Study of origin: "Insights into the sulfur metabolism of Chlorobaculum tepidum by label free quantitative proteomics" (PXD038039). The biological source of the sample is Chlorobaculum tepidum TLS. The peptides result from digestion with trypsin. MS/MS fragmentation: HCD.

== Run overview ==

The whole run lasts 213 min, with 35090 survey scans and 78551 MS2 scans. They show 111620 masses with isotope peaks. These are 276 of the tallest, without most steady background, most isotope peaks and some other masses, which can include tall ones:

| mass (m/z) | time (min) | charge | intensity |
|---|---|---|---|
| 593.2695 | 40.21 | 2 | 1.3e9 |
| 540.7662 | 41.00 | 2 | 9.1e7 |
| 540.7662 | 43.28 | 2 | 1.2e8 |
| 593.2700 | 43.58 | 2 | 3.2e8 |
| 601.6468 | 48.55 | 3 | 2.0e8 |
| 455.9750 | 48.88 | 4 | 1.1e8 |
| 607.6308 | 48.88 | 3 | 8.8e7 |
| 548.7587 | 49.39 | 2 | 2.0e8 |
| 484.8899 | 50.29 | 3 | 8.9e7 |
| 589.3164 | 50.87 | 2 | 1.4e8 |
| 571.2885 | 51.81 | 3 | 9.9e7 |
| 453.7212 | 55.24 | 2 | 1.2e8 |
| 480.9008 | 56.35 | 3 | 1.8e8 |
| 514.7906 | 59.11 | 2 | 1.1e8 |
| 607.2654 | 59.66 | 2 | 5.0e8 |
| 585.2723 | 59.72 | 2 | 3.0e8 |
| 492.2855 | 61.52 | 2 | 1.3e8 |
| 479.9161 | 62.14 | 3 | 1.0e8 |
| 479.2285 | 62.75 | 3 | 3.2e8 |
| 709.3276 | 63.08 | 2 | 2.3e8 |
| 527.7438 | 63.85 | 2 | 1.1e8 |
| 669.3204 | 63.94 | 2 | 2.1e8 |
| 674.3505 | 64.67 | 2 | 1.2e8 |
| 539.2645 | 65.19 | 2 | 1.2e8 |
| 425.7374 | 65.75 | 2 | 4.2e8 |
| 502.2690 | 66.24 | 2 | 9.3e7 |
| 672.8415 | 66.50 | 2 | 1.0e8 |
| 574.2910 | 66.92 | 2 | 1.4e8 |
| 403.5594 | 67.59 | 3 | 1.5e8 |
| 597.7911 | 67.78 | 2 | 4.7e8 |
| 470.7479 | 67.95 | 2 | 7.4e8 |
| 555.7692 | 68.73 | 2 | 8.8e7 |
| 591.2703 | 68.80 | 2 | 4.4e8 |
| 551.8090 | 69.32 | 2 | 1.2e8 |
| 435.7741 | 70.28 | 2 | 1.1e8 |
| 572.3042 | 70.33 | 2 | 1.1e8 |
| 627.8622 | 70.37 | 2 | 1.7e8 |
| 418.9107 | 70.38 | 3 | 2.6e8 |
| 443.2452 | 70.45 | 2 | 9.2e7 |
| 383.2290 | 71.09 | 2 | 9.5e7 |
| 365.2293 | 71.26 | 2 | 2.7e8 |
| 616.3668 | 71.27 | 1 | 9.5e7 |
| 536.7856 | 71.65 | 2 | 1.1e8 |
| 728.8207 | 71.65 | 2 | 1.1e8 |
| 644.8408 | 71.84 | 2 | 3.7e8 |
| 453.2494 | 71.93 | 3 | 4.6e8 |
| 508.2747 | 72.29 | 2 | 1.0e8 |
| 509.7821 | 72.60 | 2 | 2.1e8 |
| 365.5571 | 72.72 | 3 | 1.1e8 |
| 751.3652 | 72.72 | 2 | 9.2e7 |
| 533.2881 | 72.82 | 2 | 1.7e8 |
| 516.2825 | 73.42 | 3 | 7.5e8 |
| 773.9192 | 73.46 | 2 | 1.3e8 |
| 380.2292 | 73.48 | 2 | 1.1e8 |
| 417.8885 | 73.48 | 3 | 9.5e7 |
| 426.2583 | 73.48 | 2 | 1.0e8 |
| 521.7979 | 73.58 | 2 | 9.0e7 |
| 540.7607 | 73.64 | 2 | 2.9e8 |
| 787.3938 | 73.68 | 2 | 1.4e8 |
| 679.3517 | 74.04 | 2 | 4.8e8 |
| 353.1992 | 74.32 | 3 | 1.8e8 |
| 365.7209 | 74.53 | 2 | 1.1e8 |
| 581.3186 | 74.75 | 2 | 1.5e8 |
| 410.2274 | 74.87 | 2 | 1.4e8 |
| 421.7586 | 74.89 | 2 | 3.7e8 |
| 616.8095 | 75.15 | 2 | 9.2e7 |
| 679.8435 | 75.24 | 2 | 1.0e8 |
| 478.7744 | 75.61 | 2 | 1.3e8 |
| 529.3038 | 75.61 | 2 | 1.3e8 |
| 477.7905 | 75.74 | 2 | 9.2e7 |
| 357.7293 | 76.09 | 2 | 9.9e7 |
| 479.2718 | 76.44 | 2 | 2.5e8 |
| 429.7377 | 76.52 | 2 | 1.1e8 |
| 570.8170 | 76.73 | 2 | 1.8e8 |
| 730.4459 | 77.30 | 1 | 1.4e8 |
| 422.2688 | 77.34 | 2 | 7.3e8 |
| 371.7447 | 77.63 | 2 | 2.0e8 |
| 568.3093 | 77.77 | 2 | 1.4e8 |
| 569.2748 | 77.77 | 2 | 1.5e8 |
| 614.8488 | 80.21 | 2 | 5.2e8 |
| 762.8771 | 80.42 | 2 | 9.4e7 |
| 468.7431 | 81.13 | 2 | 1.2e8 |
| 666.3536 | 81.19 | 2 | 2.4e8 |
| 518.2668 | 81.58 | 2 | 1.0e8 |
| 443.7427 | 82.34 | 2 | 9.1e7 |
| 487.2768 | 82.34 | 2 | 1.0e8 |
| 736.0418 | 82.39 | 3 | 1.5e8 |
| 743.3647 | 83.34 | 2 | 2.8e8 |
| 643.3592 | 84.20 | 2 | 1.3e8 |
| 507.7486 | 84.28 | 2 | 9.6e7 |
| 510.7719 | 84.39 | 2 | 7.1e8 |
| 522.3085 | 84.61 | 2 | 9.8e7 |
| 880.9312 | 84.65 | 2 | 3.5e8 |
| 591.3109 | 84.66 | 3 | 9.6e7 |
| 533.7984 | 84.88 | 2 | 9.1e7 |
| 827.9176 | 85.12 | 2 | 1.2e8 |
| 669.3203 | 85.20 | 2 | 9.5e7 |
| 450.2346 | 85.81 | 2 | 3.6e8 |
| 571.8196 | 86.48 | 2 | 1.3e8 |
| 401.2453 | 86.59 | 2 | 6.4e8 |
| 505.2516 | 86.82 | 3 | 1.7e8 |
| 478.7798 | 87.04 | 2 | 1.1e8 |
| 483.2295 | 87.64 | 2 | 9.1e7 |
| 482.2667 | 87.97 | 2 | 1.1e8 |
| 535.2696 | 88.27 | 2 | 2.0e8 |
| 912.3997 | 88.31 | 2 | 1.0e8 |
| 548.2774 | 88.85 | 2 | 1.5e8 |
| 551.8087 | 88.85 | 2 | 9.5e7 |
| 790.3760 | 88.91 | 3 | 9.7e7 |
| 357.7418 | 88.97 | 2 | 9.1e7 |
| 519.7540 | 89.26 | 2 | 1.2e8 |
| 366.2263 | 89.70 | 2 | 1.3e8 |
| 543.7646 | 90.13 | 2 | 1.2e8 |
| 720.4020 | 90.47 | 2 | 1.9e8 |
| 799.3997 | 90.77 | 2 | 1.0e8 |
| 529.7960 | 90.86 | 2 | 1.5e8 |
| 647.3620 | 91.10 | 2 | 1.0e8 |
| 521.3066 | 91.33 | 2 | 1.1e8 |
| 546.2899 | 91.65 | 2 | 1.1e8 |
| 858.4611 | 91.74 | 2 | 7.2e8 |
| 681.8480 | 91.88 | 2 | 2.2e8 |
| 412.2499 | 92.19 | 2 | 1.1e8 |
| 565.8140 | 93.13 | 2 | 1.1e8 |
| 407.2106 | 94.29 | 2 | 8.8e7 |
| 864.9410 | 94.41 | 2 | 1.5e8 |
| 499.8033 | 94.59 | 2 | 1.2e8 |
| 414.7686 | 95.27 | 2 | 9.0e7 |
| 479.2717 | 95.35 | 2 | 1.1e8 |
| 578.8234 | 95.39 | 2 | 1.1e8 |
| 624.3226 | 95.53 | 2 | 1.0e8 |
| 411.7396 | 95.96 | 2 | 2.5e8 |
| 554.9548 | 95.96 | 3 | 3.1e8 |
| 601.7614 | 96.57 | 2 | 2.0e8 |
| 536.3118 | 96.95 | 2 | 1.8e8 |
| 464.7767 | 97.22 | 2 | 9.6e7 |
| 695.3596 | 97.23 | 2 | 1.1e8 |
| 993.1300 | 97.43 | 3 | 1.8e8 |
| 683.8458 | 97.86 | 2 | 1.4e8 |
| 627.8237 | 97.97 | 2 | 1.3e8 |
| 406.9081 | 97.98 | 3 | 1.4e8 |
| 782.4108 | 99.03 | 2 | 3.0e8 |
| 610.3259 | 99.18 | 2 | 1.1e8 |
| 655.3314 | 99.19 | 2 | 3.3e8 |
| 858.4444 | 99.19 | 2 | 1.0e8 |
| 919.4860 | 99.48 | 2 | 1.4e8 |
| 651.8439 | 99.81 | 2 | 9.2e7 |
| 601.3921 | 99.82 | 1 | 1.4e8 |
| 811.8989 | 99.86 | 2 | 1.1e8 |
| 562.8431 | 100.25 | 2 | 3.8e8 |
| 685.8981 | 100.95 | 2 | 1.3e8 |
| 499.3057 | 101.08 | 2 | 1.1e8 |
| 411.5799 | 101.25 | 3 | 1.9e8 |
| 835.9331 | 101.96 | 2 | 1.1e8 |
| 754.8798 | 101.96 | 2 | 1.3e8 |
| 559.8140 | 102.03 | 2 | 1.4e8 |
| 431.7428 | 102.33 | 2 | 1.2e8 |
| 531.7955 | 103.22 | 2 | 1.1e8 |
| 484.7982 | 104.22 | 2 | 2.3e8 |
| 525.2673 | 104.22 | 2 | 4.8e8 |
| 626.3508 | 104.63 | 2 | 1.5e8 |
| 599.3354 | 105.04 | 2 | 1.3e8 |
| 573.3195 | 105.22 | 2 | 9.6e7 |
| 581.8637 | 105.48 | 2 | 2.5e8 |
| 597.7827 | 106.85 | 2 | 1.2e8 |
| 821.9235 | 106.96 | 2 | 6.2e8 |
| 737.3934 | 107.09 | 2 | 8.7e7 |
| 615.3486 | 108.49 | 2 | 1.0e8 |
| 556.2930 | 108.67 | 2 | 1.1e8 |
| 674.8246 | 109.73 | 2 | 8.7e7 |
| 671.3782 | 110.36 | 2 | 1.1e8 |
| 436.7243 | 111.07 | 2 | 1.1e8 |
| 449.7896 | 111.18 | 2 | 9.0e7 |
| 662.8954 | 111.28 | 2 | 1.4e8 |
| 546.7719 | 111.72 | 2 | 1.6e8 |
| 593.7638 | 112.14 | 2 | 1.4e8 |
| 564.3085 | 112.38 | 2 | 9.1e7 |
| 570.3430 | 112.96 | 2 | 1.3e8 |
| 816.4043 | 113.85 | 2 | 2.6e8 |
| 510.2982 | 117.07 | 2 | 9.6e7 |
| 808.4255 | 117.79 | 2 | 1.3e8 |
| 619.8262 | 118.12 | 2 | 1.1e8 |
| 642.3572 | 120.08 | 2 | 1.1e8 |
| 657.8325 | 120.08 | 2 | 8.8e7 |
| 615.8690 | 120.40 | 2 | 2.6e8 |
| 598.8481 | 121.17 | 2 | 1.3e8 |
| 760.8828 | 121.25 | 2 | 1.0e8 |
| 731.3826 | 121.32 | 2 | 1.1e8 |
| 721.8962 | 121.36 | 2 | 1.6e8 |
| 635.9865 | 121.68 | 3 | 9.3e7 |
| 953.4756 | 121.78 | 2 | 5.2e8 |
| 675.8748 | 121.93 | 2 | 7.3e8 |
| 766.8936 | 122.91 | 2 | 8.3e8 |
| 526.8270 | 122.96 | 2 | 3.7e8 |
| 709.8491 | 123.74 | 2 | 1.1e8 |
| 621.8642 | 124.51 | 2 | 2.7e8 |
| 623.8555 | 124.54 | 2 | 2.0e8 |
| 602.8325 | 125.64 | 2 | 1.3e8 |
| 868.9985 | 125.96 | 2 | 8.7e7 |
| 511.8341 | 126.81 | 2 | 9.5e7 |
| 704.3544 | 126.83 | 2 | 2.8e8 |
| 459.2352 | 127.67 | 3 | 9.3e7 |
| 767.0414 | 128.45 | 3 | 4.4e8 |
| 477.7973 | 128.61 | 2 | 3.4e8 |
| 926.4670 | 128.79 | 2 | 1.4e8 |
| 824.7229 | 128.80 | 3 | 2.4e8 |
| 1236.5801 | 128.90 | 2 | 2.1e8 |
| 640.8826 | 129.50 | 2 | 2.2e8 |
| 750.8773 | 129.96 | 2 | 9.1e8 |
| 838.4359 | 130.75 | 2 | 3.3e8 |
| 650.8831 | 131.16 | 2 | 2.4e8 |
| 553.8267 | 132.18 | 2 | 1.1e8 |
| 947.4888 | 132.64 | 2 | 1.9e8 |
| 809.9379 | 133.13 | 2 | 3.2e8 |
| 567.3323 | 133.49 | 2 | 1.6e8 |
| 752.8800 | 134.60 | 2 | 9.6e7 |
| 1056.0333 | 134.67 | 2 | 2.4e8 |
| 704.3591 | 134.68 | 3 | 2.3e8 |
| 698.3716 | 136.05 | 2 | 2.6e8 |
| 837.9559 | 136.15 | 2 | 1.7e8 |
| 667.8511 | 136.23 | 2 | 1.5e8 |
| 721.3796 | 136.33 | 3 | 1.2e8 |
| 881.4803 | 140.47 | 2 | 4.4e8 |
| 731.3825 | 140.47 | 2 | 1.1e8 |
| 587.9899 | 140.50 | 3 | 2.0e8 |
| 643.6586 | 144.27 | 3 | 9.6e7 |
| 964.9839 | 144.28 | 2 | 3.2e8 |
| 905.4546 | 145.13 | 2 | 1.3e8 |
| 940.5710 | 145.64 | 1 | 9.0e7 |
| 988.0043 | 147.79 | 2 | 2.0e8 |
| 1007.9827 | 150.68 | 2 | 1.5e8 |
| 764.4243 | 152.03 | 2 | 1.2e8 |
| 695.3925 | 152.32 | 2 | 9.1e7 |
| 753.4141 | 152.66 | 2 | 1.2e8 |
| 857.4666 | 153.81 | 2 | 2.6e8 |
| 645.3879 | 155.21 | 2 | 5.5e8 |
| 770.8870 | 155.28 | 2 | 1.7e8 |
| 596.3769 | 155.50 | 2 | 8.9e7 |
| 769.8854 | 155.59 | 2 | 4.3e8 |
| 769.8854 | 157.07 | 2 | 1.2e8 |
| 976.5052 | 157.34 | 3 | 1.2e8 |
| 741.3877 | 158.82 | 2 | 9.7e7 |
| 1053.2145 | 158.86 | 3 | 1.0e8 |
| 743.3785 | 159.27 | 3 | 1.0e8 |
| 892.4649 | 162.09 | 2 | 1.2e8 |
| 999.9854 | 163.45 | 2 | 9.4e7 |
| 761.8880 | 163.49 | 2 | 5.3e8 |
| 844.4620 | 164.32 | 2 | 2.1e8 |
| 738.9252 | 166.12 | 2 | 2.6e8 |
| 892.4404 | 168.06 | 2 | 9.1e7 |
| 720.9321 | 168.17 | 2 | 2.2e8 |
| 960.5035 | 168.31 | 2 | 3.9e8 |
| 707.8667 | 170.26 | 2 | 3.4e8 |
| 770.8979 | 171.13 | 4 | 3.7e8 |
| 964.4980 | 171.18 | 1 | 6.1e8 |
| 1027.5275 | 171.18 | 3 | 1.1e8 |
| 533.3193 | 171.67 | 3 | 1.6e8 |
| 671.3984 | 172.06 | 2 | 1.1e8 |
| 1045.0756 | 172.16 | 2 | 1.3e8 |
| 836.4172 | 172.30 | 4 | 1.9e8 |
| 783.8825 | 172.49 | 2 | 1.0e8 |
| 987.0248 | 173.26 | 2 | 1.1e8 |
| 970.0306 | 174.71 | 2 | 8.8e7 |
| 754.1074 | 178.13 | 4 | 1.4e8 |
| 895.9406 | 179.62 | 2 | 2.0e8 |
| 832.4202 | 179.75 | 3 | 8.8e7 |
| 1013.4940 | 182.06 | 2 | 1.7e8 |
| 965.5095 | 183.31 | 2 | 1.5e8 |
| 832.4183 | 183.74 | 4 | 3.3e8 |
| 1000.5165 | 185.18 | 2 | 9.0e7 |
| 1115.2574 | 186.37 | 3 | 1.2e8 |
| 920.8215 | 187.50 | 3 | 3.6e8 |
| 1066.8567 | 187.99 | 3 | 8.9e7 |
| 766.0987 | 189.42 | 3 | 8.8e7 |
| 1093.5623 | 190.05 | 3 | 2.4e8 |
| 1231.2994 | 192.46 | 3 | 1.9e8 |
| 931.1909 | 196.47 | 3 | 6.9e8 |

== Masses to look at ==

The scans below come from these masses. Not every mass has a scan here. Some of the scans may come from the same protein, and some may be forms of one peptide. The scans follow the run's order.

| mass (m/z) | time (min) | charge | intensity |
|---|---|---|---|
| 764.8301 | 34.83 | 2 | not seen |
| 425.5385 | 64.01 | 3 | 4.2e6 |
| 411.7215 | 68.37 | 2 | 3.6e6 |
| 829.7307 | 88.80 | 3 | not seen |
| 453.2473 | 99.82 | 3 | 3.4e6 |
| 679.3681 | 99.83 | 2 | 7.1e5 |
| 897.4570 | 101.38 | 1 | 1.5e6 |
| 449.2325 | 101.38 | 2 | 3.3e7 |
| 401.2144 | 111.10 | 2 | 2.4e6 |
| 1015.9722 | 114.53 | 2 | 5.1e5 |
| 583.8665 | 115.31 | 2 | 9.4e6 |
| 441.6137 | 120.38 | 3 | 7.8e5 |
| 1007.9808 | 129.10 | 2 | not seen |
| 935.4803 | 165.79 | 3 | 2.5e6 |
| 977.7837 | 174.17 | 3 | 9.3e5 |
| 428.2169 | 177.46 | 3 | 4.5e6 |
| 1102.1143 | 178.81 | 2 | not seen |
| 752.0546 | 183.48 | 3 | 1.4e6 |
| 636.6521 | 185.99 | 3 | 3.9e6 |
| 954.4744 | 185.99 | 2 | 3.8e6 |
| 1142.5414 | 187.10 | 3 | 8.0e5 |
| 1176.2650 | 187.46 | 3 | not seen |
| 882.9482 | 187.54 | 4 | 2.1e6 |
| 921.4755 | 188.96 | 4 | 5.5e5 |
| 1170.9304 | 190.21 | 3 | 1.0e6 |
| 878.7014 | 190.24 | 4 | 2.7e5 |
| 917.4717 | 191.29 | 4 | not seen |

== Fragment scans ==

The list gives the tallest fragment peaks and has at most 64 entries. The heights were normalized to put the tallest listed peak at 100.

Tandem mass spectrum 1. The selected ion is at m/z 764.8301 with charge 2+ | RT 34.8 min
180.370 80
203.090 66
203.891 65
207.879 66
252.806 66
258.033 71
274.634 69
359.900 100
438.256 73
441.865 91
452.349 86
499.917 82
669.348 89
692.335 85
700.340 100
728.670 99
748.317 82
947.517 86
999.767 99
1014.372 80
Best candidate: unknown

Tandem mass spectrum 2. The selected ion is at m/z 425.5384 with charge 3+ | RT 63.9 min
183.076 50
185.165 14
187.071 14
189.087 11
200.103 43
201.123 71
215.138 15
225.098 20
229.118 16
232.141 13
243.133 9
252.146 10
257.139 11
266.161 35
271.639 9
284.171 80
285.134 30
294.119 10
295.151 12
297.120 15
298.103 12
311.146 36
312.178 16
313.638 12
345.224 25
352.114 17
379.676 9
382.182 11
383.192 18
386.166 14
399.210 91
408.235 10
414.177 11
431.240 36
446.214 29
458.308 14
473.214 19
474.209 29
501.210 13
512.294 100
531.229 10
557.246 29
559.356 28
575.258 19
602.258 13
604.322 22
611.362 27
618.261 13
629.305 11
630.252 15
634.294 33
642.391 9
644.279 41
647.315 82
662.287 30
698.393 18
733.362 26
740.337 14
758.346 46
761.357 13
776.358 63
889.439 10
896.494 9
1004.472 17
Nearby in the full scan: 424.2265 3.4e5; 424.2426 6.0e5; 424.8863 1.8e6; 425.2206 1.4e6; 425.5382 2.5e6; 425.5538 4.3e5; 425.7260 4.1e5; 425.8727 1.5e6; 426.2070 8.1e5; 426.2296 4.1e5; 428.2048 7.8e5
Best candidate: AQADIESEFHK
Confidence: 99%
Could also be: none
Protein: Sec-independent protein translocase protein TatA (tatA, Q8KCA8)
Fragment ions: 183.076 = b2-NH3+ | 200.103 = b2+ | 266.161 = y2-H2O+ | 271.639 = y4-H2O++ | 284.171 = y2+ | 379.676 = y6-H2O++ | 386.166 = b4+ | 414.177 = int EFH | 431.240 = y3+ | 501.210 = int SEFH | 629.305 = y5-H2O+ | 647.315 = y5+ | 758.346 = y6-H2O+ | 776.358 = y6+ | 889.439 = y7+ | 1004.472 = y8+

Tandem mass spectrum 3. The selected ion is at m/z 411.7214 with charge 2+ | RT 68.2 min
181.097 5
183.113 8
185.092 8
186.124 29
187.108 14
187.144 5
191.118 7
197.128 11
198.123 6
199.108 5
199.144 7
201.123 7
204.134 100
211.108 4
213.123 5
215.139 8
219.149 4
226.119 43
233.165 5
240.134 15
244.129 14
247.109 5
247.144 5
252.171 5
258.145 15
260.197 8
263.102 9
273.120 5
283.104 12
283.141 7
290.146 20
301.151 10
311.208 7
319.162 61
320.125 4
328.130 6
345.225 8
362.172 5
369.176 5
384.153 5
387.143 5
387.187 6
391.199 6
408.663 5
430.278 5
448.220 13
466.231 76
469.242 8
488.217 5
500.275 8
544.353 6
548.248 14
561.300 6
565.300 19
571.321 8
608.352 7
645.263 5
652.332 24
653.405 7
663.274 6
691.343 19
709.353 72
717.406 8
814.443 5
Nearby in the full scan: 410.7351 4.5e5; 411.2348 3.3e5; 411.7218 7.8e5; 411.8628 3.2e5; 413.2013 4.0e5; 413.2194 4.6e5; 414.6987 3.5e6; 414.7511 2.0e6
Best candidate: LGSVFDGK
Confidence: 99%
Could also be: none
Protein: N-acetylmuramoyl-L-alanine amidase (amiB, Q8KGB4)
Fragment ions: 186.124 = y2-H2O+ | 187.108 = y2-NH3+ | 204.134 = y2+ | 219.149 = int VF-CO | 226.119 = int GSV-H2O | 240.134 = b3-H2O+ | 244.129 = int GSV | 247.144 = int VF | 258.145 = b3+ | 263.102 = int FD | 301.151 = y3-H2O+ | 319.162 = y3+ | 320.125 = int FDG | 362.172 = int VFD | 391.199 = int GSVF | 448.220 = y4-H2O+ | 466.231 = y4+ | 565.300 = y5+ | 652.332 = y6+ | 691.343 = y7-H2O+ | 709.353 = y7+

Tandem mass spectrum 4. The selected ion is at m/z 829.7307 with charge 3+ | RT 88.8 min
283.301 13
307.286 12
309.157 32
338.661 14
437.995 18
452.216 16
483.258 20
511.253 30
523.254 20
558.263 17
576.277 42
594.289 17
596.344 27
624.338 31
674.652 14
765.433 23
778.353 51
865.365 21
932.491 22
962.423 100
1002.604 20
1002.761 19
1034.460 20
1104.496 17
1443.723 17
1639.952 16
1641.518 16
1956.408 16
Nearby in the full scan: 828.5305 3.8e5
Best candidate: LPNDALPPNPPEQAAPSSDNRTDA
Confidence: 90%
Could also be: none
Protein: N-acetylmuramoyl-L-alanine amidase (amiB, Q8KGB4)
Fragment ions: 309.157 = int PPN | 452.216 = int PPEQ | 483.258 = a5+ | 511.253 = b5+ | 523.254 = int PPEQA | 558.263 = y5-H2O+ | 576.277 = y5+ | 594.289 = int PPEQAA | 596.344 = a6+ | 624.338 = b6+ | 778.353 = y15++ | 865.365 = y8+ | 932.491 = b9+ | 962.423 = y9+ | 1104.496 = y11+

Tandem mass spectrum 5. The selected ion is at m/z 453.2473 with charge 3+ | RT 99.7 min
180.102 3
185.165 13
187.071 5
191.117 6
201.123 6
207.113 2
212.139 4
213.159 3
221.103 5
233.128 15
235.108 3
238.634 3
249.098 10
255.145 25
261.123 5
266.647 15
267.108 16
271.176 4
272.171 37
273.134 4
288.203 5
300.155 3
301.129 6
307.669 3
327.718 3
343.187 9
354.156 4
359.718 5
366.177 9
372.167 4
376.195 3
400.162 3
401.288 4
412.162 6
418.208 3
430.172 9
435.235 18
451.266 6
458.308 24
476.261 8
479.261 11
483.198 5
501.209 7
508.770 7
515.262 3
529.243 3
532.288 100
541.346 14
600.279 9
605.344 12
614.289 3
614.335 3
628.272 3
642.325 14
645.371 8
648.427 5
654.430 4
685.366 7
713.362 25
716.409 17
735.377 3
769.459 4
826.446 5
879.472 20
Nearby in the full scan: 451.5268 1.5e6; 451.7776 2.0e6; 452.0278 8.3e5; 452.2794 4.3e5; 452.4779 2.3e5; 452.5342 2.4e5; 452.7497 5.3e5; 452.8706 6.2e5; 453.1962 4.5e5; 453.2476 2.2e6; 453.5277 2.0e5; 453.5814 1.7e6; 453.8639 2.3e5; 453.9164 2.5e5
Best candidate: LVEHYALPYPR
Confidence: 99%
Could also be: none
Protein: Probable glycine dehydrogenase (decarboxylating) subunit 2 (gcvPB, Q8KAN3)
Fragment ions: 185.165 = a2+ | 207.113 = int YA-CO | 213.159 = b2+ | 233.128 = int PY-CO | 235.108 = int YA | 249.098 = int EH-H2O | 255.145 = y2-NH3+ | 261.123 = int PY | 266.647 = y4++ | 267.108 = int EH | 272.171 = y2+ | 273.134 = int HY-CO | 301.129 = int HY | 366.177 = int VEH | 372.167 = int HYA | 412.162 = int EHY-H2O | 418.208 = y3-NH3+ | 430.172 = int EHY | 435.235 = y3+ | 451.266 = a4+ | 479.261 = b4+ | 501.209 = int EHYA | 508.770 = y8++ | 515.262 = y4-NH3+ | 529.243 = int VEHY | 532.288 = y4+ | 642.325 = b5+ | 645.371 = y5+ | 685.366 = a6+ | 713.362 = b6+ | 716.409 = y6+ | 826.446 = b7+ | 879.472 = y7+

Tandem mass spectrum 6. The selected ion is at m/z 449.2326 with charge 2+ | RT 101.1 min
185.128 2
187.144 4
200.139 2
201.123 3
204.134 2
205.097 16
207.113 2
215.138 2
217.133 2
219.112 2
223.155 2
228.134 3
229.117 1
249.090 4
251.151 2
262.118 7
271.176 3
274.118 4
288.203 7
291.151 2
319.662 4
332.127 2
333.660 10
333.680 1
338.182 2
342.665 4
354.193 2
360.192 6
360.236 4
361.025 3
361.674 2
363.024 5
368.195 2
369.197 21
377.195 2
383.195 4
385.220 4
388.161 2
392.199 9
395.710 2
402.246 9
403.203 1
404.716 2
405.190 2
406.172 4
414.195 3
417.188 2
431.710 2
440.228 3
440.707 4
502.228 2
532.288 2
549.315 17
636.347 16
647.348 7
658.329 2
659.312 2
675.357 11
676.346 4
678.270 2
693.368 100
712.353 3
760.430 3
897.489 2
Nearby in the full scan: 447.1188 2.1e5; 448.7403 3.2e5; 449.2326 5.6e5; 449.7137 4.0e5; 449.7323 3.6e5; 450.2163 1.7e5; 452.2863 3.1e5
Best candidate: GFGSFNIR
Confidence: 99%
Could also be: none
Protein: DNA-binding protein HU-alpha, putative (CT0295, Q8KFM7)
Fragment ions: 200.139 = int NI-CO | 205.097 = b2+ | 228.134 = int NI | 262.118 = b3+ | 271.176 = y2-NH3+ | 288.203 = y2+ | 338.182 = y6-H2O++ | 385.220 = y3-NH3+ | 402.246 = y3+ | 406.172 = int GSFN | 440.228 = prec-H2O++ | 532.288 = y4-NH3+ | 549.315 = y4+ | 636.347 = y5+ | 675.357 = y6-H2O+ | 676.346 = y6-NH3+ | 693.368 = y6+

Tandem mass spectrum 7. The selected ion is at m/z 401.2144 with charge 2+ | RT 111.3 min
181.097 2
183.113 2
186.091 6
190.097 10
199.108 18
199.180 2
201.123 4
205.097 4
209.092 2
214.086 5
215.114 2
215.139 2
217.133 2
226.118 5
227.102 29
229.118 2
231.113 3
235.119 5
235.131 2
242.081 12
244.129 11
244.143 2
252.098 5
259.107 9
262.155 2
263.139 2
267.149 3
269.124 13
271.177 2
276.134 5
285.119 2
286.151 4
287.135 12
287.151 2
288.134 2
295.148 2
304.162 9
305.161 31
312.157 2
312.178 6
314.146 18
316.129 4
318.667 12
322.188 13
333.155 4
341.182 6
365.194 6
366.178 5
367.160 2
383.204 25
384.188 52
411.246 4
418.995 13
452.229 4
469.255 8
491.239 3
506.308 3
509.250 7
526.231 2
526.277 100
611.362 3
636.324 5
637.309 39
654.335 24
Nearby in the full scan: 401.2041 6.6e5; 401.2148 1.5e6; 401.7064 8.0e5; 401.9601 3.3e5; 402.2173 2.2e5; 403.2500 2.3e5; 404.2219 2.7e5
Best candidate: unassigned

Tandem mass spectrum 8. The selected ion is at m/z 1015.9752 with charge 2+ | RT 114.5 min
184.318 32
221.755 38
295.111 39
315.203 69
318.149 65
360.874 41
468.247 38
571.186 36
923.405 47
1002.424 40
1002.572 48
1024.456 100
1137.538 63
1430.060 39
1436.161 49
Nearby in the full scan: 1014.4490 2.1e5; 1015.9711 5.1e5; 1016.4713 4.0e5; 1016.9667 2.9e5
Best candidate: VAM[Oxidation]FENSVITGEENFAEK
Confidence: 60%
Could also be: none
Protein: N-acetylmuramoyl-L-alanine amidase (amiB, Q8KGB4), if the peptide is right
Fragment ions: 318.149 = b3+ | 923.405 = y8+ | 1024.456 = y9+ | 1137.538 = y10+

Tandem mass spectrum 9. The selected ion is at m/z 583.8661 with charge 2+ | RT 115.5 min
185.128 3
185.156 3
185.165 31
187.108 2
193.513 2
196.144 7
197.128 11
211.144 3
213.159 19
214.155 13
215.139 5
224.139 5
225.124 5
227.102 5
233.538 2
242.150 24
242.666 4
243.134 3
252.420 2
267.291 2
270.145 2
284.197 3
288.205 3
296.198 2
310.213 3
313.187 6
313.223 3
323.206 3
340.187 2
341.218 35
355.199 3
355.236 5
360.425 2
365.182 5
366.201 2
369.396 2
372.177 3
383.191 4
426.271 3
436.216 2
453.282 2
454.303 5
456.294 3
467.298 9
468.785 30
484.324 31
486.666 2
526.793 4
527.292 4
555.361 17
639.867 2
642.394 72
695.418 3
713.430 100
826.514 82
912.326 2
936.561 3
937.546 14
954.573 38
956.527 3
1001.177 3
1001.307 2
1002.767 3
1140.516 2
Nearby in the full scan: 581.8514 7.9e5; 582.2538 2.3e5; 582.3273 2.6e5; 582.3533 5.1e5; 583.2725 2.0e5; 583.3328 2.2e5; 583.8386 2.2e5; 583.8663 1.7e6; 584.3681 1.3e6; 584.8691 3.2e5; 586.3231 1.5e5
Best candidate: VLQLASAPVIR
Confidence: 99%
Could also be: none
Protein: N-acetylmuramoyl-L-alanine amidase (amiB, Q8KGB4)
Fragment ions: 185.128 = int LA | 185.165 = a2+ | 197.128 = int PV | 213.159 = b2+ | 214.155 = int LQ-CO | 242.150 = int LQ | 288.205 = y2+ | 310.213 = int PVI | 313.187 = y6-NH3++ | 313.223 = a3+ | 323.206 = b3-H2O+ | 341.218 = b3+ | 355.199 = int SAPV | 355.236 = int LQL | 426.271 = int LQLA | 454.303 = b4+ | 467.298 = y4-NH3+ | 468.785 = y9-H2O++ | 484.324 = y4+ | 555.361 = y5+ | 642.394 = y6+ | 695.418 = y7-H2O+ | 713.430 = y7+ | 826.514 = y8+ | 936.561 = y9-H2O+ | 937.546 = y9-NH3+ | 954.573 = y9+

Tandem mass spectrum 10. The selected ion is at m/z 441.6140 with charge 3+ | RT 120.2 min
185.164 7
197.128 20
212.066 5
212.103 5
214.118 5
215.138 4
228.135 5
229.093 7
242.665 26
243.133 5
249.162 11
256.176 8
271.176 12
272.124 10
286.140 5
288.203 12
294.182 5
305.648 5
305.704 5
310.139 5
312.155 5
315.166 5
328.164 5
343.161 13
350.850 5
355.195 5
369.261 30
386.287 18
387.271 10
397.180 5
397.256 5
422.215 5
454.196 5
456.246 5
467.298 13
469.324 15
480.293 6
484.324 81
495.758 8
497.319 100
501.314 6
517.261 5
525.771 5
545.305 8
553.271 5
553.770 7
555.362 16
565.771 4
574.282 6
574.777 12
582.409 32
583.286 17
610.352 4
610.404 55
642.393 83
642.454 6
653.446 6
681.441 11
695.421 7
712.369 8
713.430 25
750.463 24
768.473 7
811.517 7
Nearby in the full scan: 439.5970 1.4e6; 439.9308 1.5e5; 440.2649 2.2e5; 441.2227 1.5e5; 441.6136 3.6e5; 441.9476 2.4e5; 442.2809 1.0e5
Compared with scan 9, this peptide measures about 156.10 Da heavier. Shared peaks include that scan's y2+, y4+, y5+, y6+ and y7+. Shifted by that mass: that scan's b2+ to 369.261 (b3+ here), b3+ to 497.319 (b4+ here), b4+ to 610.404 (b5+ here).
Best candidate: RVLQLASAPVIR
Confidence: 99%
Could also be: none
Protein: N-acetylmuramoyl-L-alanine amidase (amiB, Q8KGB4)
Fragment ions: 197.128 = int PV | 242.665 = y4++ | 249.162 = b4++ | 256.176 = b2+ | 271.176 = y2-NH3+ | 288.203 = y2+ | 305.704 = b5++ | 355.195 = int SAPV | 369.261 = b3+ | 387.271 = y3+ | 467.298 = y4-NH3+ | 469.324 = a4+ | 480.293 = b4-NH3+ | 484.324 = y4+ | 497.319 = b4+ | 555.362 = y5+ | 582.409 = a5+ | 610.404 = b5+ | 642.393 = y6+ | 653.446 = a6+ | 681.441 = b6+ | 695.421 = y7-H2O+ | 713.430 = y7+ | 750.463 = b7-H2O+ | 768.473 = b7+

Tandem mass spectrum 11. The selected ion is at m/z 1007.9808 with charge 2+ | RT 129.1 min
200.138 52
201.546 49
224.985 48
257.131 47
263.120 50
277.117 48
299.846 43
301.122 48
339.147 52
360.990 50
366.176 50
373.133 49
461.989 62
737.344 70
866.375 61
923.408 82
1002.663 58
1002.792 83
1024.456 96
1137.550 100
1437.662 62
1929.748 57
Best candidate: VAMFENSVITGEENFAEK
Confidence: 90%
Could also be: none
Protein: N-acetylmuramoyl-L-alanine amidase (amiB, Q8KGB4)
Fragment ions: 373.133 = int EEN | 737.344 = y6+ | 866.375 = y7+ | 923.408 = y8+ | 1024.456 = y9+ | 1137.550 = y10+ | 1437.662 = y13+

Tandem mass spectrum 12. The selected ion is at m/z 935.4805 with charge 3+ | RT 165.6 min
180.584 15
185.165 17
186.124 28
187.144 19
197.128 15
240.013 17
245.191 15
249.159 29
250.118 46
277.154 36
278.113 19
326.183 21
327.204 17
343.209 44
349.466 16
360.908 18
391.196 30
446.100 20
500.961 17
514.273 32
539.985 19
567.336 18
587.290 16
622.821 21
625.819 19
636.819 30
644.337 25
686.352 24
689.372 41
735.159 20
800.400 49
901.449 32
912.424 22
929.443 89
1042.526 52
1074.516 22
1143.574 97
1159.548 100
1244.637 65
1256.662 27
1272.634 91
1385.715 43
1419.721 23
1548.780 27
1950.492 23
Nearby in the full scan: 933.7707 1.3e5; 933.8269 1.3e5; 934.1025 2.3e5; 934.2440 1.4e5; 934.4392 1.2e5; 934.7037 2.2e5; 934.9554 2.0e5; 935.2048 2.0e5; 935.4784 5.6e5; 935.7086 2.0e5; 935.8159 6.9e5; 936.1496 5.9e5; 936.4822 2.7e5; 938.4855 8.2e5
Best candidate: NASFLRPDNSGILYLTIENATGNPAR
Confidence: 99%
Could also be: none
Protein: N-acetylmuramoyl-L-alanine amidase (amiB, Q8KGB4)
Fragment ions: 249.159 = int LY-CO | 277.154 = int LY | 326.183 = y3-NH3+ | 343.209 = y3+ | 514.273 = y5+ | 636.819 = b12++ | 686.352 = y7+ | 689.372 = b6+ | 800.400 = y8+ | 901.449 = b8+ | 912.424 = y9-NH3+ | 929.443 = y9+ | 1042.526 = y10+ | 1143.574 = y11+ | 1159.548 = b11+ | 1244.637 = a12+ | 1256.662 = y12+ | 1272.634 = b12+ | 1385.715 = b13+ | 1419.721 = y13+ | 1548.780 = b14+

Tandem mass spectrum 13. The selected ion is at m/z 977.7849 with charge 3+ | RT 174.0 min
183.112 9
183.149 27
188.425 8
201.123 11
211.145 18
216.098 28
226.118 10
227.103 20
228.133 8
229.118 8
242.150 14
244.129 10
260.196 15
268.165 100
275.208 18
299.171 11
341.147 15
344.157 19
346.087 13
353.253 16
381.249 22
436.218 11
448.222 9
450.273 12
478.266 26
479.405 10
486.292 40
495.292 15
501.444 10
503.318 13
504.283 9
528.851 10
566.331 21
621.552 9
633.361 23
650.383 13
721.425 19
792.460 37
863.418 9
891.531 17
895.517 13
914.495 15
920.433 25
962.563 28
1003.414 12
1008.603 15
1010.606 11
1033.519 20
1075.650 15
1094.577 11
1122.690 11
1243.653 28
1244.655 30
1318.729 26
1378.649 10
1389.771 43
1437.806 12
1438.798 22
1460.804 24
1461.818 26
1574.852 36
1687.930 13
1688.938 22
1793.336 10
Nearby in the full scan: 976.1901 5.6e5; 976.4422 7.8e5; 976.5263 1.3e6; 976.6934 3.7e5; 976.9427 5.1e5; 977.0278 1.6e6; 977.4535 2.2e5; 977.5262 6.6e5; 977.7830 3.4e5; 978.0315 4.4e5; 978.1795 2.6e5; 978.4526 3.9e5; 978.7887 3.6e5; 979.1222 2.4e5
Best candidate: not identified

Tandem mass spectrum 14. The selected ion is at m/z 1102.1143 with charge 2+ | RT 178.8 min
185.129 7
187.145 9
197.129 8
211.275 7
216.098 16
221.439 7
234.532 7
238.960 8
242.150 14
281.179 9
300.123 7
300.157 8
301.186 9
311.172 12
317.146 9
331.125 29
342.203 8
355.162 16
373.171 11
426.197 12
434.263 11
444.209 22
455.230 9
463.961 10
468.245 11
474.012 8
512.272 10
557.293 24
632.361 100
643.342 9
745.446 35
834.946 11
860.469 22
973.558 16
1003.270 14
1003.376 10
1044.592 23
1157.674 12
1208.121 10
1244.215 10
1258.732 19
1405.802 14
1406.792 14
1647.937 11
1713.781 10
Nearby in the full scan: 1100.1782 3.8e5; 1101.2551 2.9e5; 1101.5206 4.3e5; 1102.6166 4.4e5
Best candidate: LLDSGALQFTIALDIPTSSIK
Confidence: 99%
Could also be: none
Protein: N-acetylmuramoyl-L-alanine amidase (amiB, Q8KGB4)
Fragment ions: 185.129 = int AL | 216.098 = int SGA | 242.150 = int LQ | 300.157 = int ALD | 331.125 = int DSGA | 342.203 = b3+ | 373.171 = int LDSG | 434.263 = y4+ | 468.245 = b5-H2O+ | 557.293 = b6+ | 632.361 = y6+ | 745.446 = y7+ | 860.469 = y8+ | 973.558 = y9+ | 1044.592 = y10+ | 1157.674 = y11+ | 1258.732 = y12+ | 1405.802 = y13+

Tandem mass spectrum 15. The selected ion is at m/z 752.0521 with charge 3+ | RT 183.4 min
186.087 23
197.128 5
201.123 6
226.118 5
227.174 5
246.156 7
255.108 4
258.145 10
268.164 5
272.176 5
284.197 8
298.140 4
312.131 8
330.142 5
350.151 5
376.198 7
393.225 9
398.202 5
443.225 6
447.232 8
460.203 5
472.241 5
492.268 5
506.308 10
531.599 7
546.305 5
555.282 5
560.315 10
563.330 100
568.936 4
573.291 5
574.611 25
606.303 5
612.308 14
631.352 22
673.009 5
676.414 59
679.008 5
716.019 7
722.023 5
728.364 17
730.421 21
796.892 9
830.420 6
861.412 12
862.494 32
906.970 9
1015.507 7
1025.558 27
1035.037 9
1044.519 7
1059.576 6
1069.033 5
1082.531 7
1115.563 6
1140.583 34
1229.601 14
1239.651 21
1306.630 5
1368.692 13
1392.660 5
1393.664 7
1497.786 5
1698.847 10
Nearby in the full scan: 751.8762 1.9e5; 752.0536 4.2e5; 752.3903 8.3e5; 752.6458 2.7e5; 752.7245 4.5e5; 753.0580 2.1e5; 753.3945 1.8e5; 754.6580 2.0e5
Best candidate: NASGLLSDKEVDYWLGLFAR
Confidence: 99%
Could also be: none
Protein: NYN domain-containing protein (CT2225, Q8KAD8)
Fragment ions: 186.087 = b2+ | 201.123 = int LS | 227.174 = int LL | 246.156 = y2+ | 255.108 = b3-H2O+ | 258.145 = int KE | 284.197 = int GLL | 312.131 = b4-H2O+ | 330.142 = b4+ | 350.151 = int YW | 376.198 = y3-NH3+ | 393.225 = y3+ | 443.225 = b5+ | 460.203 = int SDKE | 472.241 = int DKEV | 506.308 = y4+ | 546.305 = y5-NH3+ | 563.330 = y5+ | 606.303 = b12-H2O++ | 676.414 = y6+ | 862.494 = y7+ | 1015.507 = b10+ | 1025.558 = y8+ | 1035.037 = y18++ | 1140.583 = y9+ | 1229.601 = b12+ | 1239.651 = y10+ | 1368.692 = y11+ | 1392.660 = b13+ | 1393.664 = b13+ 13C | 1698.847 = y14+

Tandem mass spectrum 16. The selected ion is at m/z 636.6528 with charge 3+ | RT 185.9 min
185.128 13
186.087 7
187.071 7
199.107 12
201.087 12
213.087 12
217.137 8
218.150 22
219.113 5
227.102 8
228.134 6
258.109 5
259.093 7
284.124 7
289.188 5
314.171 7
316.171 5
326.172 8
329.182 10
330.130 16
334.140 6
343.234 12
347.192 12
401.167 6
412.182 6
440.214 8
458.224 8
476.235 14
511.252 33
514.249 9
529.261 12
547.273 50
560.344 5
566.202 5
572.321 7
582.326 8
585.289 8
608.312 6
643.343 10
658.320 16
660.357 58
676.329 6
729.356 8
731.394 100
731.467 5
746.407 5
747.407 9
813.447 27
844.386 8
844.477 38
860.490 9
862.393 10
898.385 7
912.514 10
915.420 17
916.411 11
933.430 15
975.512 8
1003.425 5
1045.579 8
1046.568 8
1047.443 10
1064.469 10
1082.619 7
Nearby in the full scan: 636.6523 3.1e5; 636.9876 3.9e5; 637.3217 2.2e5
Best candidate: ETLNAFADAMIAIAEEAK
Confidence: 99%
Could also be: none
Protein: Probable glycine dehydrogenase (decarboxylating) subunit 2 (gcvPB, Q8KAN3)
Fragment ions: 185.128 = int IA | 186.087 = int NA | 187.071 = int AD | 201.087 = int AE | 213.087 = b2-H2O+ | 218.150 = y2+ | 219.113 = int AF | 228.134 = int LN | 258.109 = int ADA | 259.093 = int EE | 314.171 = int IAE | 316.171 = int AMI | 326.172 = b3-H2O+ | 329.182 = y3-H2O+ | 330.130 = int AEE | 334.140 = int FAD | 347.192 = y3+ | 401.167 = int AEEA | 440.214 = b4-H2O+ | 458.224 = b4+ | 476.235 = y4+ | 511.252 = b5-H2O+ | 529.261 = b5+ | 547.273 = y5+ | 658.320 = b6-H2O+ | 660.357 = y6+ | 676.329 = b6+ | 729.356 = b7-H2O+ | 731.394 = y7+ | 844.386 = b8-H2O+ | 844.477 = y8+ | 862.393 = b8+ | 915.420 = b9-H2O+ | 916.411 = b9-NH3+ | 933.430 = b9+ | 975.512 = y9+ | 1047.443 = b10-NH3+ | 1064.469 = b10+

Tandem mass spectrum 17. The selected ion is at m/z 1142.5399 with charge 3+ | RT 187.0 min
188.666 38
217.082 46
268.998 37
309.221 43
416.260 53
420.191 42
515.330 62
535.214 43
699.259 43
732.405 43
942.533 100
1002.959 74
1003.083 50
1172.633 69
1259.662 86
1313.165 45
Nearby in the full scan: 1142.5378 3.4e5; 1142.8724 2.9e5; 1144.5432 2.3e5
Best candidate: GFSDEYLIMSSMAQSAFATQSTELAQDVLQR picked at isotope +1
Confidence: 60%
Could also be: none
Protein: N-acetylmuramoyl-L-alanine amidase (amiB, Q8KGB4), if the peptide is right
Fragment ions: 416.260 = y3+ | 515.330 = y4+ | 699.259 = b6+ | 942.533 = y8+ | 1172.633 = y10+ | 1259.662 = y11+

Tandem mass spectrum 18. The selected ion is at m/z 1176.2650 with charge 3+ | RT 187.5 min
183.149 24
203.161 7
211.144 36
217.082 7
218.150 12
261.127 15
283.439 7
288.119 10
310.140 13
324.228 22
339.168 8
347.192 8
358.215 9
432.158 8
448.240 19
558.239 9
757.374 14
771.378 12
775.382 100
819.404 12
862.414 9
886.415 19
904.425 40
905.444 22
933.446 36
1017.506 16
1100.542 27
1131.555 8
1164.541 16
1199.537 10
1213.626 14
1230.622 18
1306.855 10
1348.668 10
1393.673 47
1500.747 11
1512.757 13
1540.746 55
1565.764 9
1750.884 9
Best candidate: LLDYGYHAPTVYFPLIVSEALM[Oxidation]IEPTETEAK
Confidence: 99%
Could also be: none
Protein: Probable glycine dehydrogenase (decarboxylating) subunit 2 (gcvPB, Q8KAN3)
Fragment ions: 183.149 = int PL-CO | 211.144 = int PL | 217.082 = int SE | 218.150 = y2+ | 261.127 = int LM[Oxidation] | 288.119 = int SEA | 324.228 = int PLI | 347.192 = y3+ | 358.215 = int FPL | 448.240 = y4+ | 558.239 = int PTETE | 757.374 = y7-H2O+ | 775.382 = y7+ | 819.404 = b14++ | 862.414 = b7+ | 886.415 = y8-H2O+ | 904.425 = y8+ | 933.446 = b8+ | 1017.506 = y9+ | 1100.542 = y10-CH4SO+ | 1131.555 = b10+ | 1164.541 = y10+ | 1213.626 = y11-CH4SO+ | 1230.622 = b11+ | 1348.668 = y12+ | 1393.673 = b12+ | 1500.747 = y14-CH4SO+ | 1512.757 = a13+ | 1540.746 = b13+ | 1750.884 = b15+

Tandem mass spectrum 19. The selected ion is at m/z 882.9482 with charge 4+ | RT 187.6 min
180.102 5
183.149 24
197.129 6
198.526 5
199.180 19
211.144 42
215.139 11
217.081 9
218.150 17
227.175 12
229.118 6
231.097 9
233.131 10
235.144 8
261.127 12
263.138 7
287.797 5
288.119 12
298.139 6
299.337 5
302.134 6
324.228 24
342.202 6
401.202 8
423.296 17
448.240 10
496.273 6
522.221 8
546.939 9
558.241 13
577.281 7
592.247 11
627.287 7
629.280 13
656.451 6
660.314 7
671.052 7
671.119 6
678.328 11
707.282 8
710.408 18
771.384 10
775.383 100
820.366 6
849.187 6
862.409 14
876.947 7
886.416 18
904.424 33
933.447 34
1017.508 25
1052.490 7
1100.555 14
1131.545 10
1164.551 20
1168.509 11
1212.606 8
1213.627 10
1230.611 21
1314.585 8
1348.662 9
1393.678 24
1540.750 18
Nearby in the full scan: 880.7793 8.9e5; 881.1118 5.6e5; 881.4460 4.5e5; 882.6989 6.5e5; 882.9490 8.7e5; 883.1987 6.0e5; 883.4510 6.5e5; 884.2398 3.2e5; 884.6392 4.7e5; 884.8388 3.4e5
Best candidate: LLDYGYHAPTVYFPLIVSEALM[Oxidation]IEPTETEAK picked at isotope +2
Confidence: 99%
Could also be: none
Protein: Probable glycine dehydrogenase (decarboxylating) subunit 2 (gcvPB, Q8KAN3)
Fragment ions: 183.149 = int PL-CO | 199.180 = a2+ | 211.144 = int PL | 217.081 = int SE | 218.150 = y2+ | 227.175 = b2+ | 229.118 = int LD | 231.097 = int TE | 233.131 = int LM[Oxidation]-CO | 235.144 = int VY-CO | 261.127 = int LM[Oxidation] | 263.138 = int VY | 288.119 = int SEA | 302.134 = int TEA | 324.228 = int PLI | 342.202 = b3+ | 401.202 = int SEAL | 423.296 = int PLIV | 448.240 = y4+ | 558.241 = int PTETE | 577.281 = y5+ | 629.280 = int PTETEA | 660.314 = y6-H2O+ | 678.328 = y6+ | 775.383 = y7+ | 862.409 = b7+ | 886.416 = y8-H2O+ | 904.424 = y8+ | 933.447 = b8+ | 1017.508 = y9+ | 1131.545 = b10+ | 1164.551 = y10+ | 1212.606 = b11-H2O+ | 1213.627 = y11-CH4SO+ | 1230.611 = b11+ | 1348.662 = y12+ | 1393.678 = b12+ | 1540.750 = b13+

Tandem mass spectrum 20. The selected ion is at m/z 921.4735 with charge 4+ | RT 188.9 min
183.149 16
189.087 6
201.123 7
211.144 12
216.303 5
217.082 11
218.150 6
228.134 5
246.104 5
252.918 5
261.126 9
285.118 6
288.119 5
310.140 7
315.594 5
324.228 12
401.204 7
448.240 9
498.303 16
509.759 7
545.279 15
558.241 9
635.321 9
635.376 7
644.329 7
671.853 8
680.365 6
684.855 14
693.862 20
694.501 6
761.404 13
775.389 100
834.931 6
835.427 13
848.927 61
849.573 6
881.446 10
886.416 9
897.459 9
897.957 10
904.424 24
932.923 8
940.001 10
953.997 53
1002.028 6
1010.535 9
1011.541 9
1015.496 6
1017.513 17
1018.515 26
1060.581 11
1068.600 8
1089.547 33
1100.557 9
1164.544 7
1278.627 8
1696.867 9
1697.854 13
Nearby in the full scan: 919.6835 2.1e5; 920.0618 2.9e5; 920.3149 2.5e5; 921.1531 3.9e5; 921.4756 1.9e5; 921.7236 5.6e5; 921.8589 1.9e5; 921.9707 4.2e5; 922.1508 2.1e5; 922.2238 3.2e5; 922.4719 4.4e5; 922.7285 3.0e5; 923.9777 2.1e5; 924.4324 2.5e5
Against scan 18, this peptide measures about 156.09 Da heavier. Shared peaks include that scan's y2+, y4+, y7+, y8+, y9+ and y10+. Moved by the same mass, divided by the ion's charge: that scan's b7+ to 1018.515 (b8+ here), b8+ to 1089.547 (b9+ here), b13+ to 1696.867 (b14+ here), b14++ to 897.459 (b15++ here).
Best candidate: RLLDYGYHAPTVYFPLIVSEALM[Oxidation]IEPTETEAK
Confidence: 99%
Could also be: none
Protein: Probable glycine dehydrogenase (decarboxylating) subunit 2 (gcvPB, Q8KAN3)
Fragment ions: 183.149 = int PL-CO | 189.087 = int SE-CO | 201.123 = y2-NH3+ | 211.144 = int PL | 217.082 = int SE | 218.150 = y2+ | 261.126 = int LM[Oxidation] | 288.119 = int SEA | 324.228 = int PLI | 401.204 = int SEAL | 448.240 = y4+ | 498.303 = b4+ | 509.759 = b8++ | 545.279 = b9++ | 558.241 = int PTETE | 635.321 = b11-H2O++ | 644.329 = b11++ | 684.855 = b12-H2O++ | 693.862 = b12++ | 775.389 = y7+ | 848.927 = b14++ | 881.446 = b7+ | 886.416 = y8-H2O+ | 897.459 = b15++ | 897.957 = b15++ 13C | 904.424 = y8+ | 953.997 = b16++ | 1002.028 = b17-NH3++ | 1010.535 = b17++ | 1017.513 = y9+ | 1018.515 = b8+ | 1089.547 = b9+ | 1164.544 = y10+ | 1696.867 = b14+

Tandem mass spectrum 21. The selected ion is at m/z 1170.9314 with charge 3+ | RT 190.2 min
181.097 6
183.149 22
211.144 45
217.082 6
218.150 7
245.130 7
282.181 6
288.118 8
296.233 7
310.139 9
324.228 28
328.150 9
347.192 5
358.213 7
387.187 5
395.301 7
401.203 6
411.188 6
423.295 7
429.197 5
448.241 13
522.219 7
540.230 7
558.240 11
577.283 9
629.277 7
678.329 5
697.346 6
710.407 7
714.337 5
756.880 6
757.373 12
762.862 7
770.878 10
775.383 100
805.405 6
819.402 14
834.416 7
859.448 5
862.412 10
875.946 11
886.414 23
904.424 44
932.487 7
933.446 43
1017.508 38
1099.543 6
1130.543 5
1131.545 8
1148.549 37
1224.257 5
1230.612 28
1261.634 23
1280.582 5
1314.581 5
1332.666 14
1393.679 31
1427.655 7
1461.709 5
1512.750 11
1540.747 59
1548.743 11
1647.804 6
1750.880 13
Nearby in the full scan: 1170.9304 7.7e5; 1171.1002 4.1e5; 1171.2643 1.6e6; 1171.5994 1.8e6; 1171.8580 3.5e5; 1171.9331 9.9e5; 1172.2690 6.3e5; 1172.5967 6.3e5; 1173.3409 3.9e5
Compared with scan 18, the neutral mass is about 16.00 Da lighter. Shared peaks include that scan's b14++, b15+, y2+, y3+, y4+, y7+, y8+ and y9+. Moved by the same mass: that scan's y10+ to 1148.549, y12+ to 1332.666.
Best candidate: LLDYGYHAPTVYFPLIVSEALMIEPTETEAK
Confidence: 99%
Could also be: none
Protein: Probable glycine dehydrogenase (decarboxylating) subunit 2 (gcvPB, Q8KAN3)
Fragment ions: 183.149 = int PL-CO | 211.144 = int PL | 217.082 = int SE | 218.150 = y2+ | 245.130 = int FP | 288.118 = int SEA | 310.139 = int EPT-H2O | 324.228 = int PLI | 328.150 = int EPT | 347.192 = y3+ | 358.213 = int FPL | 387.187 = int VSEA | 401.203 = int SEAL | 423.295 = int PLIV | 429.197 = int PTET | 448.241 = y4+ | 558.240 = int PTETE | 577.283 = y5+ | 629.277 = int PTETEA | 678.329 = y6+ | 697.346 = b12++ | 757.373 = y7-H2O+ | 770.878 = b13++ | 775.383 = y7+ | 819.402 = b14++ | 834.416 = a7+ | 862.412 = b7+ | 875.946 = b15++ | 886.414 = y8-H2O+ | 904.424 = y8+ | 932.487 = b16++ | 933.446 = b8+ | 1017.508 = y9+ | 1130.543 = y10-H2O+ | 1131.545 = b10+ | 1148.549 = y10+ | 1230.612 = b11+ | 1261.634 = y11+ | 1332.666 = y12+ | 1393.679 = b12+ | 1461.709 = y13+ | 1512.750 = a13+ | 1540.747 = b13+ | 1548.743 = y14+ | 1647.804 = y15+ | 1750.880 = b15+

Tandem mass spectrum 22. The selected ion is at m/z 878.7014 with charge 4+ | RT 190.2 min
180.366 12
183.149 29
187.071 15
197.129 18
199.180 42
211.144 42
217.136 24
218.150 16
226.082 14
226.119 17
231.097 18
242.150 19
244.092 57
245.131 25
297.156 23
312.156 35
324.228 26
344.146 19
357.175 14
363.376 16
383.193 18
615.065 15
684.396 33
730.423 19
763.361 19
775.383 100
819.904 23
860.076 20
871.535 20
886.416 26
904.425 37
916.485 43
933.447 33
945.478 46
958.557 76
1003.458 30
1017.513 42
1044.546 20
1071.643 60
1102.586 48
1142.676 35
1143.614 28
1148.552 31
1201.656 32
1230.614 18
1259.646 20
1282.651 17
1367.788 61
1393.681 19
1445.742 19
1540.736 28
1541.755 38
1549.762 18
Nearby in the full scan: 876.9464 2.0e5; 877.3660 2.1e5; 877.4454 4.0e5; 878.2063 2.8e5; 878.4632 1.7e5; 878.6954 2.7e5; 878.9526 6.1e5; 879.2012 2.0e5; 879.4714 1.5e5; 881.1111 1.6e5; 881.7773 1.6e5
Best candidate: LLDYGYHAPTVYFPLIVSEALMIEPTETEAK picked at isotope +1
Confidence: 90%
Could also be: none
Protein: Probable glycine dehydrogenase (decarboxylating) subunit 2 (gcvPB, Q8KAN3)
Fragment ions: 199.180 = a2+ | 218.150 = y2+ | 324.228 = int PLI | 775.383 = y7+ | 886.416 = y8-H2O+ | 904.425 = y8+ | 933.447 = b8+ | 1017.513 = y9+ | 1148.552 = y10+ | 1230.614 = b11+ | 1393.681 = b12+ | 1540.736 = b13+

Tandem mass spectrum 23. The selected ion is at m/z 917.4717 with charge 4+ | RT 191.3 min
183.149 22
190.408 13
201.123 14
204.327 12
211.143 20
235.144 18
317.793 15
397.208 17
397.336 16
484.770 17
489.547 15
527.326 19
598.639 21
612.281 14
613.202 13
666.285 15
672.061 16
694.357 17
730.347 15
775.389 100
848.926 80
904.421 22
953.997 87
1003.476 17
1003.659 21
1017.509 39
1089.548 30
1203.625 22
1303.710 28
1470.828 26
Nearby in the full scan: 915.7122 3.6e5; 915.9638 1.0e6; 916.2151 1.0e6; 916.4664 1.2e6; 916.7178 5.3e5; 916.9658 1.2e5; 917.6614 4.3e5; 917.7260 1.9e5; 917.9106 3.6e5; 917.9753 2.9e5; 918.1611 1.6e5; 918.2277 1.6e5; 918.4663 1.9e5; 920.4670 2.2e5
Against scan 20, the neutral mass is about 16.01 Da lighter. Shared peaks include scan 20's b9+, b14++, b16++, y7+, y8+ and y9+.
Best candidate: RLLDYGYHAPTVYFPLIVSEALMIEPTETEAK
Confidence: 90%
Could also be: none
Protein: Probable glycine dehydrogenase (decarboxylating) subunit 2 (gcvPB, Q8KAN3)
Fragment ions: 183.149 = int PL-CO | 201.123 = y2-NH3+ | 211.143 = int PL | 598.639 = b15+++ | 775.389 = y7+ | 848.926 = b14++ | 904.421 = y8+ | 953.997 = b16++ | 1017.509 = y9+ | 1089.548 = b9+ | 1203.625 = b21++

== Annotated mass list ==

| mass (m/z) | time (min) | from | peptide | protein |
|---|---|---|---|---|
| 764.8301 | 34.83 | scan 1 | not assigned | - |
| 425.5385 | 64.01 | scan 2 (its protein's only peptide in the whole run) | AQADIESEFHK | tatA (rests on one peptide) |
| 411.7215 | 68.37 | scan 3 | LGSVFDGK | amiB |
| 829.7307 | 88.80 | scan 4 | LPNDALPPNPPEQAAPSSDNRTDA | amiB |
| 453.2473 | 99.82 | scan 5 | LVEHYALPYPR | gcvPB |
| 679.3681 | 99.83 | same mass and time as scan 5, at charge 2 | LVEHYALPYPR | gcvPB |
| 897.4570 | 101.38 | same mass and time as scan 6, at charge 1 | GFGSFNIR | DNA-binding protein HU-alpha, putative (Q8KFM7) |
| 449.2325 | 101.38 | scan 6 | GFGSFNIR | DNA-binding protein HU-alpha, putative (Q8KFM7) |
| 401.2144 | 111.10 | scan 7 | not assigned | - |
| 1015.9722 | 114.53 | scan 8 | VAM[Oxidation]FENSVITGEENFAEK (uncertain) | amiB, if the peptide is right |
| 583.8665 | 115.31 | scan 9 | VLQLASAPVIR | amiB |
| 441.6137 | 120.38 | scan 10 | RVLQLASAPVIR | amiB |
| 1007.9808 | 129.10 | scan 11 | VAMFENSVITGEENFAEK | amiB |
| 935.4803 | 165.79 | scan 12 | NASFLRPDNSGILYLTIENATGNPAR | amiB |
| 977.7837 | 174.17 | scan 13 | not assigned | - |
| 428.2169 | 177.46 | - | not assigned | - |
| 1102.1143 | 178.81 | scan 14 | LLDSGALQFTIALDIPTSSIK | amiB |
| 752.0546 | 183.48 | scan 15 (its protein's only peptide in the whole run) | NASGLLSDKEVDYWLGLFAR | NYN domain-containing protein (Q8KAD8) (rests on one peptide) |
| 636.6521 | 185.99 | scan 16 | ETLNAFADAMIAIAEEAK | gcvPB |
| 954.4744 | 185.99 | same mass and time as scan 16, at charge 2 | ETLNAFADAMIAIAEEAK | gcvPB |
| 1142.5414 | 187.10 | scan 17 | GFSDEYLIMSSMAQSAFATQSTELAQDVLQR picked at isotope +1 (uncertain) | amiB, if the peptide is right |
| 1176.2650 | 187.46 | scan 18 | LLDYGYHAPTVYFPLIVSEALM[Oxidation]IEPTETEAK | gcvPB |
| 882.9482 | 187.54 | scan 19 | LLDYGYHAPTVYFPLIVSEALM[Oxidation]IEPTETEAK picked at isotope +2 | gcvPB |
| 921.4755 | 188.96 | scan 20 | RLLDYGYHAPTVYFPLIVSEALM[Oxidation]IEPTETEAK | gcvPB |
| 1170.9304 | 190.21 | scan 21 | LLDYGYHAPTVYFPLIVSEALMIEPTETEAK | gcvPB |
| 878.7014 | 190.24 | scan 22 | LLDYGYHAPTVYFPLIVSEALMIEPTETEAK picked at isotope +1 | gcvPB |
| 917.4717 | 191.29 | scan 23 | RLLDYGYHAPTVYFPLIVSEALMIEPTETEAK | gcvPB |

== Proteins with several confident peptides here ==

- Scans 3, 4, 9, 10, 11, 12 and 14: 7 peptides of N-acetylmuramoyl-L-alanine amidase (amiB, Q8KGB4). These scans cover residues 40-47, 83-94, 145-168, 201-226, 243-263 and 419-436 of its 549 residues. Scans 8 and 17 may belong here too.
- Scans 5, 16, 18, 19, 20, 21, 22 and 23: 4 peptides of Probable glycine dehydrogenase (decarboxylating) subunit 2 (gcvPB, Q8KAN3). These scans cover residues 367-377 and 404-453 of its 486 residues.